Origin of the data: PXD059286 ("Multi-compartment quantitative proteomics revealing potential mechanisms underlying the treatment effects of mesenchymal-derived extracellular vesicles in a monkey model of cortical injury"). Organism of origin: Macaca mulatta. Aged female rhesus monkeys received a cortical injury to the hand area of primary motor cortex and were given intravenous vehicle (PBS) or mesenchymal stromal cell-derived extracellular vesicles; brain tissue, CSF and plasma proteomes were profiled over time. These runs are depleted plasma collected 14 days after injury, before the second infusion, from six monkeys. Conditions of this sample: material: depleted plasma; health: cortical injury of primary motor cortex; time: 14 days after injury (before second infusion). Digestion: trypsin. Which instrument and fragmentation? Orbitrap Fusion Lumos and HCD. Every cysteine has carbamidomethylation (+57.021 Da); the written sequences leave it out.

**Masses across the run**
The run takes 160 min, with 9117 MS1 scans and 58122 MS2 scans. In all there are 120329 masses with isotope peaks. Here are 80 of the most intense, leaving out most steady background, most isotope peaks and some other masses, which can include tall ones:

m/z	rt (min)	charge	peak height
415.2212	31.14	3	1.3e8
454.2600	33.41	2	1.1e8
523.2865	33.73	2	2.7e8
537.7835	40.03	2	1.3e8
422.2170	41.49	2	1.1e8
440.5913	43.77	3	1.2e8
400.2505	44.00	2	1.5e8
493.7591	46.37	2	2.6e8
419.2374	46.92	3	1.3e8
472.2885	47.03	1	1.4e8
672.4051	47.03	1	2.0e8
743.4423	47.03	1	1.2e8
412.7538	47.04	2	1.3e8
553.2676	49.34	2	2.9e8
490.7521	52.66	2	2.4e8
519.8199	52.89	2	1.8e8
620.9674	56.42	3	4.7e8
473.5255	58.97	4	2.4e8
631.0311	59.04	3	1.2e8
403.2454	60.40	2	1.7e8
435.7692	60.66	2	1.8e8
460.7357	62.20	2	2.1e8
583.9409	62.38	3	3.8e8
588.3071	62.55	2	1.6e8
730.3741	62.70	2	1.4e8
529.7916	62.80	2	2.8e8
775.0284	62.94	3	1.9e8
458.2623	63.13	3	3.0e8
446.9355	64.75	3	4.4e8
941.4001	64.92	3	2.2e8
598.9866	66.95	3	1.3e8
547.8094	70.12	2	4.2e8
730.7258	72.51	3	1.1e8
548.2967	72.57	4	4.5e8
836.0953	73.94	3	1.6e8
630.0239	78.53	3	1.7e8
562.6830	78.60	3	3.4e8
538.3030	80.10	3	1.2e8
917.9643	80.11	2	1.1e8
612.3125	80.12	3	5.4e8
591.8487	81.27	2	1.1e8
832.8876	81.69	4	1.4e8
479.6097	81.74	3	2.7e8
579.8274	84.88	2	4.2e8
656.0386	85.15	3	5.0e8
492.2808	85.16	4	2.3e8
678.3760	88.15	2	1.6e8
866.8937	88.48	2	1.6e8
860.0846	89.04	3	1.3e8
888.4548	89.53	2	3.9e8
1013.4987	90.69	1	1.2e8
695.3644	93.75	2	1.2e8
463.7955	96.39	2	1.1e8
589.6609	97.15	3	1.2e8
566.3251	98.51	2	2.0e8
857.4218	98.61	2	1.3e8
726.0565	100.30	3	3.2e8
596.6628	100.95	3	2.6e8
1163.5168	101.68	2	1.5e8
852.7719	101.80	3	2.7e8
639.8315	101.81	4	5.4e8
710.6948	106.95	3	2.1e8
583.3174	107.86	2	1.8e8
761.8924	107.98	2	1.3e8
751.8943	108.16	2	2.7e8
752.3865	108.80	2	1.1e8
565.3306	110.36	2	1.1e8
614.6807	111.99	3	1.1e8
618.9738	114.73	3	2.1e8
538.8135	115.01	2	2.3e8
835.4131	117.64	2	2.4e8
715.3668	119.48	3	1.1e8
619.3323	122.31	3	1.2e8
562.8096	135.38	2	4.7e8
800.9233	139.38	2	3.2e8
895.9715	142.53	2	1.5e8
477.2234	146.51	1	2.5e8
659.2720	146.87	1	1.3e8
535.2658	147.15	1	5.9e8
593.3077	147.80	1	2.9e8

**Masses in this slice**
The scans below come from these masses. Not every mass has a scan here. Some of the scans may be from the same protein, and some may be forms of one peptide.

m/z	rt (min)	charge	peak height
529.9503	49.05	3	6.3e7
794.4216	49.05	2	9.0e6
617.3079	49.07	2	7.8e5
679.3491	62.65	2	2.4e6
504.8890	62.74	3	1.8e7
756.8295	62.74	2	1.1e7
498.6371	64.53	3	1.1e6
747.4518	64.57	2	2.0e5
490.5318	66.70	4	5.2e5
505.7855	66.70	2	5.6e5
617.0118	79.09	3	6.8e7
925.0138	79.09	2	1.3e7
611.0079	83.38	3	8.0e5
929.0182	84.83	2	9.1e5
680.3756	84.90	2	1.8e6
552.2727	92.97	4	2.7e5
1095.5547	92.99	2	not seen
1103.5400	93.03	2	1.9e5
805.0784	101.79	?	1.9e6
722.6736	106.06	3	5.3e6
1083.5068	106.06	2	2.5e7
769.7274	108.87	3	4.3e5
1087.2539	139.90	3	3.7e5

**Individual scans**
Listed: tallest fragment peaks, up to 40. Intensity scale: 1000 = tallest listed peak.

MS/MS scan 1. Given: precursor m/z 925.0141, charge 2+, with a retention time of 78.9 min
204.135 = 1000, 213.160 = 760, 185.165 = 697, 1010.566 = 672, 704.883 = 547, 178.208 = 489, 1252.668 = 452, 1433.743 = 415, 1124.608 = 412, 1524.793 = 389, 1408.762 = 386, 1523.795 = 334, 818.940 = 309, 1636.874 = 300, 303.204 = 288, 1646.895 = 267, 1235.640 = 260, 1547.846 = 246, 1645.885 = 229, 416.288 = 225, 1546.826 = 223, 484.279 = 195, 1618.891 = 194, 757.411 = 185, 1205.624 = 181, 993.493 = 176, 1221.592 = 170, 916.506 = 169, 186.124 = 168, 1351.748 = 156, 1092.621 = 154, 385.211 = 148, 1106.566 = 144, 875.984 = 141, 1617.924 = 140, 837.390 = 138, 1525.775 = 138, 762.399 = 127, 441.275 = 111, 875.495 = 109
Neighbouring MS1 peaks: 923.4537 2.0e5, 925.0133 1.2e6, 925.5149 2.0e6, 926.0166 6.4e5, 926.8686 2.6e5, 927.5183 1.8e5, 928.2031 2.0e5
Assignment: VLLDGVQNPRPEDLVGK 0.99
Protein: Complement C3 (C3, H9EXI6)
Interpreted peaks: a2 = 185.165, y2-H2O = 186.124, y2 = 204.135, b2 = 213.160, y3 = 303.204, internal LDGV = 385.211, y4 = 416.288, b4 = 441.275, y13 2+ = 704.883, y7 = 757.411, y14 2+ = 762.399, y15 2+ = 818.940, precursor-NH3 2+ = 916.506, y9 = 1010.566, b10 = 1092.621, y10 = 1124.608, y11-NH3 = 1235.640, y11 = 1252.668, y12 = 1351.748, y13 = 1408.762, b13 = 1433.743, y14 = 1523.795, y14 13C = 1524.793, b14 = 1546.826, y15 = 1636.874, b15 = 1645.885, b15 13C = 1646.895

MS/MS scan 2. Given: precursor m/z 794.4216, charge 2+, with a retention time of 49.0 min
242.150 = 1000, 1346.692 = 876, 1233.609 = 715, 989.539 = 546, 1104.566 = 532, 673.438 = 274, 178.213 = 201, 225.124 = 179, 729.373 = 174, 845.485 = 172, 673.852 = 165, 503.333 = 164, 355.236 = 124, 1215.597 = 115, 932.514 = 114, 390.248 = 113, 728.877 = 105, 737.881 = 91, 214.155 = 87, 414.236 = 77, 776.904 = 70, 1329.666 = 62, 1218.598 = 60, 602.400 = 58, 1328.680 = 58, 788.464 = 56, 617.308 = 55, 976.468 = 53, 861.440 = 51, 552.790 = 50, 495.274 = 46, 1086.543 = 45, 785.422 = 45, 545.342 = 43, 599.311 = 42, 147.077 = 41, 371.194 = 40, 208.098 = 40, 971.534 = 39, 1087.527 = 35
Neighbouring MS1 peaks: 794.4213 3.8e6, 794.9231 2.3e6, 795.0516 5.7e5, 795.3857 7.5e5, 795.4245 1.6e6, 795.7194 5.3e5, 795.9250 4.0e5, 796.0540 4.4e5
Assignment: IQIEDGSGDAVLSRK 0.99
Protein: Complement C3 (C3, H9EXI6)
Interpreted peaks: a2 = 214.155, b2-NH3 = 225.124, b2 = 242.150, b3 = 355.236, internal QIE = 371.194, y3 = 390.248, y10 2+ = 495.274, y4 = 503.333, y11 2+ = 552.790, b5 = 599.311, y5 = 602.400, y12 2+ = 617.308, y6 = 673.438, y13 2+ = 673.852, y14-H2O 2+ = 728.877, y14-NH3 2+ = 729.373, y14 2+ = 737.881, precursor-H2O 2+ = 785.422, y7 = 788.464, y8 = 845.485, y9 = 932.514, y10-H2O = 971.534, y10 = 989.539, y11 = 1104.566, y12-H2O = 1215.597, y12 = 1233.609, y13-H2O = 1328.680, y13-NH3 = 1329.666, y13 = 1346.692

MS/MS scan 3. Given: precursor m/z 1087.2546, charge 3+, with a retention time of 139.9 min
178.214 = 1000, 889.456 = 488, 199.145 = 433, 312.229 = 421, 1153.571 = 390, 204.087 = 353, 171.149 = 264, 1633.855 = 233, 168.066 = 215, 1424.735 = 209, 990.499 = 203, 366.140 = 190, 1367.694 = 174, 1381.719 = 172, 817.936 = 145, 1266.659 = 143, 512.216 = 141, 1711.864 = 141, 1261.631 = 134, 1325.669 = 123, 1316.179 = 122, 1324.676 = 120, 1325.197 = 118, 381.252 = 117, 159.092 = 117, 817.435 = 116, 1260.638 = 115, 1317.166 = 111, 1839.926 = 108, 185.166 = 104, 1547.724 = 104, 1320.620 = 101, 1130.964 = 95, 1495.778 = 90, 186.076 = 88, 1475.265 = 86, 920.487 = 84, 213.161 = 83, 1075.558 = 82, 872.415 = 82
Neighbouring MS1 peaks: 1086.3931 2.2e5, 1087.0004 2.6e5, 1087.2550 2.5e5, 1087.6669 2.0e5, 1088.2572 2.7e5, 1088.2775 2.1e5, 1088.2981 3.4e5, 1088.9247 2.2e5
Assignment: VVLVSLQSGYLFIQTDKTIYTPGSTVLCR isolated at M+1 0.90
Protein: Complement C3 (C3, H9EXI6)
Interpreted peaks: a2 = 171.149, internal VL-CO = 185.166, b2 = 199.145, internal VL = 213.161, b3 = 312.229, y8-NH3 = 872.415, y8 = 889.456, y9 = 990.499, y10 = 1153.571, y22 2+ = 1260.638, y11 = 1266.659, y23-NH3 2+ = 1316.179, y23 2+ = 1324.676, y12 = 1367.694, y25 2+ = 1424.735, y13 = 1495.778, y15 = 1711.864, y16 = 1839.926

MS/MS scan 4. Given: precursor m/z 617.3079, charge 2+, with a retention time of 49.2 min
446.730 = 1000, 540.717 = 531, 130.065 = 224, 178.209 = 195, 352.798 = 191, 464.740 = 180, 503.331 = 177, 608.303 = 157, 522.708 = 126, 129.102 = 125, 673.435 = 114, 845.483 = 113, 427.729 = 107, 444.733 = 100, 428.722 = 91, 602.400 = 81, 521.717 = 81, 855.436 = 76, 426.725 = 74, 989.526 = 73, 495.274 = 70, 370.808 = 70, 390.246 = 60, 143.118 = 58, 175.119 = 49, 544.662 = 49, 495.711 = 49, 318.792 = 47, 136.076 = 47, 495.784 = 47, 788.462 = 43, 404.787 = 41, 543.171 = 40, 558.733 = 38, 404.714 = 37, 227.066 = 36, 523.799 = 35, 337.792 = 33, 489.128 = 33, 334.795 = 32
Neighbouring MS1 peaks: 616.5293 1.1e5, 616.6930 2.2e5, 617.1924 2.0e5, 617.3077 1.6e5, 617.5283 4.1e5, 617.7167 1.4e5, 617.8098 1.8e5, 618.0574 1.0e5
Against scan 2, this peptide measures about 354.23 Da lighter. The two peak together, so the shorter may have broken off the longer in the ion source. Shared peaks include that scan's y3, y4, y5, y6, y7, y8, y10 and y10 2+.
Assignment: EDGSGDAVLSRK 0.99
Protein: Complement C3 (C3, H9EXI6)
Interpreted peaks: y1-H2O = 129.102, b2-H2O = 227.066, y3 = 390.246, y10 2+ = 495.274, y4 = 503.331, b6-H2O = 543.171, y5 = 602.400, precursor-H2O 2+ = 608.303, y6 = 673.435, y7 = 788.462, y8 = 845.483, y10 = 989.526

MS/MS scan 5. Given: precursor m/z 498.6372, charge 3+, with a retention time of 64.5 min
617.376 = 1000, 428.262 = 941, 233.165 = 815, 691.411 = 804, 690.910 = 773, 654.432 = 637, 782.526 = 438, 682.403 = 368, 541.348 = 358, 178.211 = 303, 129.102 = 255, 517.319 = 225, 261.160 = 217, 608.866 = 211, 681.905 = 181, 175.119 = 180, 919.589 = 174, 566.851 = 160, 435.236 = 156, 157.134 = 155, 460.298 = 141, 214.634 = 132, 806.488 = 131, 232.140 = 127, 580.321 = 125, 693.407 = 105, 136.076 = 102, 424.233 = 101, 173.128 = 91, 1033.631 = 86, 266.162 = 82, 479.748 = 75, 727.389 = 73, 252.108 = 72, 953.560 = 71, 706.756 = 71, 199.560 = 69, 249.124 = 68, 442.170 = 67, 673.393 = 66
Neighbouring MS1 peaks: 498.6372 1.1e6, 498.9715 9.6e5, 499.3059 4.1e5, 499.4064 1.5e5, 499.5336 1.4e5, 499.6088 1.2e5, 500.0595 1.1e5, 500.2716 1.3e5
Assignment: IFTVNHKLLPVGR 0.99
Protein: Complement C3 (C3, H9EXI6)
Interpreted peaks: y1 = 175.119, y4 2+ = 214.634, y2 = 232.140, a2 = 233.165, internal FT = 249.124, internal NH = 252.108, b2 = 261.160, internal HK = 266.162, y4 = 428.262, y8 2+ = 460.298, y9 2+ = 517.319, y5 = 541.348, y10 2+ = 566.851, y11-NH3 2+ = 608.866, y11 2+ = 617.376, y6 = 654.432, y12-H2O 2+ = 681.905, y12-NH3 2+ = 682.403, y12 2+ = 690.910, y12 2+ 13C = 691.411, y7 = 782.526, y8 = 919.589, b8 = 953.560, y9 = 1033.631

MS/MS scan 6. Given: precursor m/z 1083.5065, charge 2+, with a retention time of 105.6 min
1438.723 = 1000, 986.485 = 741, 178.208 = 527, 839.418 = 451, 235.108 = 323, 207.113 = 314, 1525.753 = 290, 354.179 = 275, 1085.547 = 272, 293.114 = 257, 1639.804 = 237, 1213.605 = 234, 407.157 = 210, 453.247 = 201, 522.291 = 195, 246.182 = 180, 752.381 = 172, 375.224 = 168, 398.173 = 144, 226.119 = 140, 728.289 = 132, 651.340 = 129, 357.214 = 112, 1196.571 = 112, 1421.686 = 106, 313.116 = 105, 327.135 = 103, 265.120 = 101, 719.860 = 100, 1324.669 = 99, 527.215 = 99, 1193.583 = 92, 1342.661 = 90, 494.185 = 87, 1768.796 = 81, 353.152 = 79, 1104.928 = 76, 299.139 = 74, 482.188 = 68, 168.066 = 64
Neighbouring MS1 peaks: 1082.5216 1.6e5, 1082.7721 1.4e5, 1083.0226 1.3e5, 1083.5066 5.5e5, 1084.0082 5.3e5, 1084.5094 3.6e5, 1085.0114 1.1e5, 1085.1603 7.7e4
Assignment: AYYENSPQQVFSTEFEVK 0.99
Protein: Complement C3 (C3, H9EXI6)
Interpreted peaks: a2 = 207.113, internal PQ = 226.119, b2 = 235.108, y2 = 246.182, internal YE-CO = 265.120, internal YE = 293.114, internal YY-CO = 299.139, internal YY = 327.135, internal PQQ = 354.179, y3-H2O = 357.214, y3 = 375.224, b3 = 398.173, internal YEN = 407.157, internal PQQV = 453.247, y4 = 522.291, b4 = 527.215, y5 = 651.340, y12 2+ = 719.860, b6 = 728.289, y6 = 752.381, y7 = 839.418, y8 = 986.485, y9 = 1085.547, y10-NH3 = 1196.571, y10 = 1213.605, y12-NH3 = 1421.686, y12 = 1438.723, y13 = 1525.753, y14 = 1639.804

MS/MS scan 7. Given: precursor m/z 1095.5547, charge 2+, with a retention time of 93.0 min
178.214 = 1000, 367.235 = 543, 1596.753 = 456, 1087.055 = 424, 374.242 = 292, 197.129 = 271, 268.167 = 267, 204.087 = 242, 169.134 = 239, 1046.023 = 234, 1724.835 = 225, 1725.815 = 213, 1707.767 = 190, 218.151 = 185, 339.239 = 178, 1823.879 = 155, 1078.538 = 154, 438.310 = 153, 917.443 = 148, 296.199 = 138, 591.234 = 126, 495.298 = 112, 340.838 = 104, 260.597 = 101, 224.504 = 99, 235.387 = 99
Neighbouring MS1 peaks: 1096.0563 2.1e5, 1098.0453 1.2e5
Assignment: VPVAVQGEDAVQSLTQGDGVAK plus a sodium ion in place of a proton (+21.982 Da), site not determined 0.40
Protein: Complement C3 (C3, H9EXI6), if the peptide is right
Interpreted peaks: a2 = 169.134, b2 = 197.129, y2 = 218.151, internal PVA = 268.167, b3 = 296.199, a4 = 339.239, b4 = 367.235, y4 = 374.242, b9 = 917.443, y21 2+ = 1046.023, precursor-NH3 2+ = 1087.055, y16 = 1596.753, y18 = 1823.879

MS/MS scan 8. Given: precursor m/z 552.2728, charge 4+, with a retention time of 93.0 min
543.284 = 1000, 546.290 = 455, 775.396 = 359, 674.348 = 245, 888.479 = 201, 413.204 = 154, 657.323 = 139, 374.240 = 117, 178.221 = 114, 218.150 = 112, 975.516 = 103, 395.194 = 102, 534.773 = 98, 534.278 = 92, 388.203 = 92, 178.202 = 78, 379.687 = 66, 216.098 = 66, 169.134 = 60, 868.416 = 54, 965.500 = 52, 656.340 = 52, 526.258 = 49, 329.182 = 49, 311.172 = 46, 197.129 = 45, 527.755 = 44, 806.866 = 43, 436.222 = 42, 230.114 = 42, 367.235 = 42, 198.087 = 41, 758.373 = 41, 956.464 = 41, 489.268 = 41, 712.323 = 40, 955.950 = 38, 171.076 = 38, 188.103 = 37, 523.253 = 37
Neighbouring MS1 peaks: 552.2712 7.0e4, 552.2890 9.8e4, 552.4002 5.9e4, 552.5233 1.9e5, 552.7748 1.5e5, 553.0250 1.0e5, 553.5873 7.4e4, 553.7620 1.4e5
Assignment: VPVAVQGEDAVQSLTQGDGVAK plus a calcium ion in place of two protons (+37.947 Da), site not determined 0.90
Protein: Complement C3 (C3, H9EXI6)
Interpreted peaks: a2 = 169.134, internal QS-CO = 188.103, b2 = 197.129, internal QS-H2O = 198.087, internal QS = 216.098, y2 = 218.150, internal TQ = 230.114, internal QSL-H2O = 311.172, internal QSL = 329.182, b4 = 367.235, y4 = 374.240, y8-NH3 2+ = 379.687, y8 2+ = 388.203, y5 = 489.268, y11-H2O 2+ = 543.284, y6 = 546.290, y7-H2O = 656.340, y7-NH3 = 657.323, y7 = 674.348, y8-NH3 = 758.373, y8 = 775.396, y16 2+ = 806.866, y9 = 888.479, y19 2+ = 955.950, y10 = 975.516

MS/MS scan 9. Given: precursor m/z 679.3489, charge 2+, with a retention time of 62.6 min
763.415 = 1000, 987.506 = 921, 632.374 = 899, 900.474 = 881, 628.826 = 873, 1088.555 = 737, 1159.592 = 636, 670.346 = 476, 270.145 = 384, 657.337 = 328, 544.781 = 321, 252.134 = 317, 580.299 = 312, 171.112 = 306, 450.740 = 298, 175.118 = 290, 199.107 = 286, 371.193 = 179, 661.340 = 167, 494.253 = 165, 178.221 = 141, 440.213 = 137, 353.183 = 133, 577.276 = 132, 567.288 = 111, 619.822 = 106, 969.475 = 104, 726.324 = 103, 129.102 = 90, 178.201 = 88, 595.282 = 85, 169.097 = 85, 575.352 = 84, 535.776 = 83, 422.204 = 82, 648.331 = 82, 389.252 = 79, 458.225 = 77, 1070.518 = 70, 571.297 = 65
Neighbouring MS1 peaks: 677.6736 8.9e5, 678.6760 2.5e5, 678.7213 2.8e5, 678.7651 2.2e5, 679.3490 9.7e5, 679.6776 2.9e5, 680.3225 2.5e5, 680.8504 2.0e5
Assignment: TPATSHMGSVTIR 0.99
Protein: Complement C3 (C3, H9EXI6)
Interpreted peaks: internal PA = 169.097, a2 = 171.112, y1 = 175.118, b2 = 199.107, b3-H2O = 252.134, b3 = 270.145, b4-H2O = 353.183, b4 = 371.193, y3 = 389.252, b5-H2O = 440.213, y8 2+ = 450.740, b5 = 458.225, y9 2+ = 494.253, y10-H2O 2+ = 535.776, y10 2+ = 544.781, a6 = 567.288, y11-H2O 2+ = 571.297, y5 = 575.352, b6-H2O = 577.276, y11 2+ = 580.299, b6 = 595.282, y12-H2O 2+ = 619.822, y12 2+ = 628.826, y6 = 632.374, precursor-H2O 2+ = 670.346, b7 = 726.324, y7 = 763.415, y8 = 900.474, y9 = 987.506, y10 = 1088.555, y11 = 1159.592

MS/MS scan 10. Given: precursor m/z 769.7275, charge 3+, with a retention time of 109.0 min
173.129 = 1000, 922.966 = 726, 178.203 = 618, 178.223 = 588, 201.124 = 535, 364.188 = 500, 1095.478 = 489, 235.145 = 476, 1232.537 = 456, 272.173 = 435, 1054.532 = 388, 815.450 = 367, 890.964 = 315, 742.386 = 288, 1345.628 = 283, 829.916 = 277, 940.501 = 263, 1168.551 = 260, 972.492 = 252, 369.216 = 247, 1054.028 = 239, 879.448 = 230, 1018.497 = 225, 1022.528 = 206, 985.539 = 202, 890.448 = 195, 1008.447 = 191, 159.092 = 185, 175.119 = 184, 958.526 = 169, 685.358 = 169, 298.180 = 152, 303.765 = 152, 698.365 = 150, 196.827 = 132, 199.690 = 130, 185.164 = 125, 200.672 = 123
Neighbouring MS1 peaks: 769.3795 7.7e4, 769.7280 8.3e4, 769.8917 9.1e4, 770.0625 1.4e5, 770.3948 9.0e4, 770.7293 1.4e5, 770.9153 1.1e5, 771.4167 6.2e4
Assignment: SLYVSVTVILHSGSDM[Oxidation]VQAER 0.99
Protein: Complement C3 (C3, H9EXI6)
Interpreted peaks: a2 = 173.129, y1 = 175.119, b2 = 201.124, b3 = 364.188, y15 2+ = 829.916, y16 2+ = 879.448, y17-CH4SO 2+ = 890.964, y17 2+ = 922.966, y18-CH4SO 2+ = 940.501, y18 2+ = 972.492, y9 = 1008.447, y19 2+ = 1054.028, y19 2+ 13C = 1054.532, y10 = 1095.478, y11 = 1232.537, y12 = 1345.628

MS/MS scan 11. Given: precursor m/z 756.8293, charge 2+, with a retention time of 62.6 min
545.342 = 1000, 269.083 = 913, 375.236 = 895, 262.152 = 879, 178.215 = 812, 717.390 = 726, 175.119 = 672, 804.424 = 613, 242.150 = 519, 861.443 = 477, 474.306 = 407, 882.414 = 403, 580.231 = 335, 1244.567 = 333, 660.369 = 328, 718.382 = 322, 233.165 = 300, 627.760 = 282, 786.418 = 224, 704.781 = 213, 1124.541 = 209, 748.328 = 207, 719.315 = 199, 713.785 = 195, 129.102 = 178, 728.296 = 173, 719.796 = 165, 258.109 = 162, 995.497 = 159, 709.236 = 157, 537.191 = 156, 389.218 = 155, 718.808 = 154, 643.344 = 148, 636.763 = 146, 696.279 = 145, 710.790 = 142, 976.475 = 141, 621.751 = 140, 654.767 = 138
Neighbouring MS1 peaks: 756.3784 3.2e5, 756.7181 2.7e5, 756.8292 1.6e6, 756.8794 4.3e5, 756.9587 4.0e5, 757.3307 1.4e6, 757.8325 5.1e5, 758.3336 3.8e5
Assignment: IQIEDGSGDAVLSR and an iron(III) ion in place of three protons (+52.911 Da), position not fixed by the fragments 0.90
Protein: Complement C3 (C3, H9EXI6)
Interpreted peaks: y1 = 175.119, b2 = 242.150, y2 = 262.152, y3 = 375.236, y4 = 474.306, b4 = 537.191, y5 = 545.342, y6-NH3 = 643.344, y6 = 660.369, b6 = 709.236, y7 = 717.390, y8-H2O = 786.418, y8 = 804.424, y9 = 861.443, y10 = 976.475

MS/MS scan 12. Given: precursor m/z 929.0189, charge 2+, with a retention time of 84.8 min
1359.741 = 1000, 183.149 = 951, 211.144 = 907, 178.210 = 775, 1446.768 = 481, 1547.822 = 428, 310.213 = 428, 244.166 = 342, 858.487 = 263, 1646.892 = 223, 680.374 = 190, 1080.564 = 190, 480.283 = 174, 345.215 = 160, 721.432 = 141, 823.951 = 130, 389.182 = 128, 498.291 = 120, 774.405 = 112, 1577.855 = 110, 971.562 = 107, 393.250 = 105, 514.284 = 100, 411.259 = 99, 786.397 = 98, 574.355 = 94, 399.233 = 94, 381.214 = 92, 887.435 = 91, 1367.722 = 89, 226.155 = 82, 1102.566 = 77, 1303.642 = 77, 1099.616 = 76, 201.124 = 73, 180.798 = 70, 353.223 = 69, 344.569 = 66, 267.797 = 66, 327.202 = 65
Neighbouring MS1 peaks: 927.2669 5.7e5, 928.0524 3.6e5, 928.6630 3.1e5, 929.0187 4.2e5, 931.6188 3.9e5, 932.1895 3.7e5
Assignment: PIVTSPYQIHFTKTPK 0.99
Protein: Complement C3 (C3, H9EXI6)
Interpreted peaks: a2 = 183.149, internal VT = 201.124, b2 = 211.144, y2-H2O = 226.155, y2 = 244.166, b3 = 310.213, y3-H2O = 327.202, y3 = 345.215, internal PYQ = 389.182, b4-H2O = 393.250, b4 = 411.259, b5-H2O = 480.283, b5 = 498.291, y5 = 574.355, y11 2+ = 680.374, y6 = 721.432, y13 2+ = 774.405, internal PYQIHF = 786.397, y14 2+ = 823.951, y7 = 858.487, y8 = 971.562, y9 = 1099.616, y11 = 1359.741, b12-NH3 = 1367.722, y12 = 1446.768, y13 = 1547.822, y14 = 1646.892

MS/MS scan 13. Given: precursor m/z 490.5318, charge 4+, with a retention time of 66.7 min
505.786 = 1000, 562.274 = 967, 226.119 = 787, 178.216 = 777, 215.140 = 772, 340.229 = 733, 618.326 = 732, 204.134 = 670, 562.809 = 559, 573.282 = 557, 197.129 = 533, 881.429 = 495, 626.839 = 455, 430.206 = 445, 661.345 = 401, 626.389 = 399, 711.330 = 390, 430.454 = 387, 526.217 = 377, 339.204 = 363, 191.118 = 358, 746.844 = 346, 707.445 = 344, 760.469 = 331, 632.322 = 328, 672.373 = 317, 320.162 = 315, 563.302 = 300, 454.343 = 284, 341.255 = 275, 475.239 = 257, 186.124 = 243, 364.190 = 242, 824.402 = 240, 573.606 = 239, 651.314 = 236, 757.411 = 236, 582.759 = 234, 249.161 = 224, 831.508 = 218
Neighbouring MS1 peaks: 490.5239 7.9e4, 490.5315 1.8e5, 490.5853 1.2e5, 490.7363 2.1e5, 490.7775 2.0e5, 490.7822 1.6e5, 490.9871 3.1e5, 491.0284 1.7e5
Assignment: KVLLD[Dehydrated]GVQNPRPEDLVGK 0.25
Protein: Complement C3 (C3, H9EXI6), if the peptide is right
Interpreted peaks: y2-H2O = 186.124, y2 = 204.134, b3 = 341.255, b4 = 454.343, y9 2+ = 505.786, y10 2+ = 562.809, y11-NH3 2+ = 618.326, y11 2+ = 626.839, b7 = 707.445, y7 = 757.411

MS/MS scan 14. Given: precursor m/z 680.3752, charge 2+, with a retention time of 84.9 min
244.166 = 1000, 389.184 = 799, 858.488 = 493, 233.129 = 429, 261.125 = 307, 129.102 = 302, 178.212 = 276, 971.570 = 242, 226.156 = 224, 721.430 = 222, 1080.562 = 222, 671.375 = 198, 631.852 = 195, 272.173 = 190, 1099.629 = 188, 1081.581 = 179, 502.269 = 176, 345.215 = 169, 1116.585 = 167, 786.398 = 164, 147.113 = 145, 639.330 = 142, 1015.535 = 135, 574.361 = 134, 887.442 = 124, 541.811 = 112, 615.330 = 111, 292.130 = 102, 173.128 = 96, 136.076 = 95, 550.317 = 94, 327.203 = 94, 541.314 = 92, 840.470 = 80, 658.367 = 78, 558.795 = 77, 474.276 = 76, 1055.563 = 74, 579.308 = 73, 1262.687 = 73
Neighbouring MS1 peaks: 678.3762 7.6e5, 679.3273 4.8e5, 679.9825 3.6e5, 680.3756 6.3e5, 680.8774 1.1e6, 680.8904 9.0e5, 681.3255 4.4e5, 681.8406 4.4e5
Relative to scan 12, this peptide measures about 497.29 Da lighter. The peaks in common include scan 12's y2, y3, y5, y6, y7, y8 and y9.
Assignment: PYQIHFTKTPK 0.99
Protein: Complement C3 (C3, H9EXI6)
Interpreted peaks: y1-H2O = 129.102, immonium Y = 136.076, y1 = 147.113, y2-H2O = 226.156, a2 = 233.129, y2 = 244.166, b2 = 261.125, internal YQ = 292.130, y3-H2O = 327.203, y3 = 345.215, b3 = 389.184, a4 = 474.276, b4 = 502.269, y9-H2O 2+ = 541.314, y9-NH3 2+ = 541.811, y9 2+ = 550.317, b9 2+ = 558.795, y5 = 574.361, y10 2+ = 631.852, b5 = 639.330, precursor-H2O 2+ = 671.375, y6 = 721.430, b6 = 786.398, y7-H2O = 840.470, y7 = 858.488, b7 = 887.442, y8 = 971.570, b8 = 1015.535, y9 = 1099.629, b9 = 1116.585, y10 = 1262.687

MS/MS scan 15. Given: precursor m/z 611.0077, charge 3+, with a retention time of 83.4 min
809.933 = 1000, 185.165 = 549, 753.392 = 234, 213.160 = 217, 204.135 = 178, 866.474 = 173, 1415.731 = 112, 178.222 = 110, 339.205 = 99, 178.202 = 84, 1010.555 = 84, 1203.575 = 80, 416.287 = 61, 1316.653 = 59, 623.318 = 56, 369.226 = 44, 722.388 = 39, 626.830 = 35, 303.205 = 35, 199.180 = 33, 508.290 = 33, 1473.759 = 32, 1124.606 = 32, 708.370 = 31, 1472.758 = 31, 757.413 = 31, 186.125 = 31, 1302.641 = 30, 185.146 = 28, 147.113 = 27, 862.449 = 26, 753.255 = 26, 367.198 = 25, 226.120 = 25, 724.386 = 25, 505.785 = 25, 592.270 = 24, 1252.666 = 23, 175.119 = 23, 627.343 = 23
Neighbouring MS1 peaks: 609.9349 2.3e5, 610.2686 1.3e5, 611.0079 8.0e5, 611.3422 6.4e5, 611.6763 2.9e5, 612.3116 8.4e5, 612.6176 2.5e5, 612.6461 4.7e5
Compared with scan 1, this peptide measures about 18.01 Da lighter. The peaks in common include scan 1's b2, y2, y3, y4, y7, y10 and y11. Moved by the same mass, divided by the ion's charge: that scan's b13 to 1415.731, y14 2+ to 753.392, y15 2+ to 809.933.
Assignment: VLLD[Dehydrated]GVQNPRPEDLVGK 0.85
Protein: Complement C3 (C3, H9EXI6)
Interpreted peaks: y1 = 147.113, a2 = 185.165, y2-H2O = 186.125, y2 = 204.135, b2 = 213.160, y3 = 303.205, internal LD[Dehydrated]GV = 367.198, y4 = 416.287, y9 2+ = 505.785, b13 2+ = 708.370, y14 2+ = 753.392, y7 = 757.413, y15 2+ = 809.933, y16 2+ = 866.474, y10 = 1124.606, y11 = 1252.666, b13 = 1415.731

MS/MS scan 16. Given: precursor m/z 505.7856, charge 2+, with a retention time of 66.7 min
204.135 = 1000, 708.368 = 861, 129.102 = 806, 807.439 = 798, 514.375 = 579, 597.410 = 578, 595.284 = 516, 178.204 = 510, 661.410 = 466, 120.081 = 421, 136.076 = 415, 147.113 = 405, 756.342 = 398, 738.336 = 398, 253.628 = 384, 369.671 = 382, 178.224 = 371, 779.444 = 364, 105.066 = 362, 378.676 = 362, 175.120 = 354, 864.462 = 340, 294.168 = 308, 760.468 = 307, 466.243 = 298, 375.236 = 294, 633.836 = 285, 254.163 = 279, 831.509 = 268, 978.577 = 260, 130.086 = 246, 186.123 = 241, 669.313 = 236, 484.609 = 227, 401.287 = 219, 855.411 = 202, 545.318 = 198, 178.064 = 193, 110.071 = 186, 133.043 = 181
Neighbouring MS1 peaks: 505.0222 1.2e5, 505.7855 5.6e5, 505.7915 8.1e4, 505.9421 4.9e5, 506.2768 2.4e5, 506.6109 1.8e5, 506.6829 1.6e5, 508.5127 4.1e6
Compared with scan 1, the neutral mass is about 838.46 Da lighter. Shared peaks include that scan's y2. Moved by the same mass: that scan's b10 to 254.163 (b2 here), b13 to 595.284 (b5 here), b14 to 708.368 (b6 here), b15 to 807.439 (b7 here).
Assignment: PRPEDLVGK 0.99
Protein: Complement C3 (C3, H9EXI6)
Interpreted peaks: y1-H2O = 129.102, y1-NH3 = 130.086, y1 = 147.113, y2-H2O = 186.123, y2 = 204.135, b2 = 254.163, b5 = 595.284, b6 = 708.368, a7 = 779.444, b7 = 807.439, b8 = 864.462

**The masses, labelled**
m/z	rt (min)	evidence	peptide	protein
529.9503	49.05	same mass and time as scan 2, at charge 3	IQIEDGSGDAVLSRK	Complement C3 (H9EXI6)
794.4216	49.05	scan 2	IQIEDGSGDAVLSRK	Complement C3 (H9EXI6)
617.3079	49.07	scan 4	EDGSGDAVLSRK	Complement C3 (H9EXI6)
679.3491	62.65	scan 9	TPATSHMGSVTIR	Complement C3 (H9EXI6)
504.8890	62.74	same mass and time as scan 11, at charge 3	IQIEDGSGDAVLSR, carrying an iron(III) ion in place of three protons (+52.911 Da) at an undetermined site	Complement C3 (H9EXI6)
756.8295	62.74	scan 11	IQIEDGSGDAVLSR with an iron(III) ion in place of three protons (+52.911 Da) (unlocalised)	Complement C3 (H9EXI6)
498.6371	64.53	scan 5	IFTVNHKLLPVGR	Complement C3 (H9EXI6)
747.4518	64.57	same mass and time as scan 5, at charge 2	IFTVNHKLLPVGR	Complement C3 (H9EXI6)
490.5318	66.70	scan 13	KVLLD[Dehydrated]GVQNPRPEDLVGK (only a guess)	Complement C3 (H9EXI6), if the peptide is right
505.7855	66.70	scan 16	PRPEDLVGK	Complement C3 (H9EXI6)
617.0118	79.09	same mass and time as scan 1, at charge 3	VLLDGVQNPRPEDLVGK	Complement C3 (H9EXI6)
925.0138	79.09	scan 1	VLLDGVQNPRPEDLVGK	Complement C3 (H9EXI6)
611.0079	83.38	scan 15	VLLD[Dehydrated]GVQNPRPEDLVGK	Complement C3 (H9EXI6)
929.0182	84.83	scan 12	PIVTSPYQIHFTKTPK	Complement C3 (H9EXI6)
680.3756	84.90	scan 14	PYQIHFTKTPK	Complement C3 (H9EXI6)
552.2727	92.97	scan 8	VPVAVQGEDAVQSLTQGDGVAK with a calcium ion in place of two protons (+37.947 Da); the site is not settled	Complement C3 (H9EXI6)
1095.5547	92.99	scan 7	VPVAVQGEDAVQSLTQGDGVAK and a sodium ion in place of a proton (+21.982 Da), position not fixed by the fragments (only a guess)	Complement C3 (H9EXI6), if the peptide is right
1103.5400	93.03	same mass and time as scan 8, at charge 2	VPVAVQGEDAVQSLTQGDGVAK, carrying a calcium ion in place of two protons (+37.947 Da) at an undetermined site	Complement C3 (H9EXI6)
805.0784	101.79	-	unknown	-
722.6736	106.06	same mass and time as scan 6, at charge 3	AYYENSPQQVFSTEFEVK	Complement C3 (H9EXI6)
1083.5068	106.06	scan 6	AYYENSPQQVFSTEFEVK	Complement C3 (H9EXI6)
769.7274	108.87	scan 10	SLYVSVTVILHSGSDM[Oxidation]VQAER	Complement C3 (H9EXI6)
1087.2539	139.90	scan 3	VVLVSLQSGYLFIQTDKTIYTPGSTVLCR isolated at M+1	Complement C3 (H9EXI6)

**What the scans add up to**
- Scans 1, 2, 3, 4, 5, 6, 8, 9, 10, 11, 12, 14, 15 and 16: 13 peptides of Complement C3 (C3, H9EXI6). These scans cover residues 77-89, 120-161, 208-225, 291-343, 347-362 and 387-408 of its 1663 residues. Scans 7 and 13 may belong here too.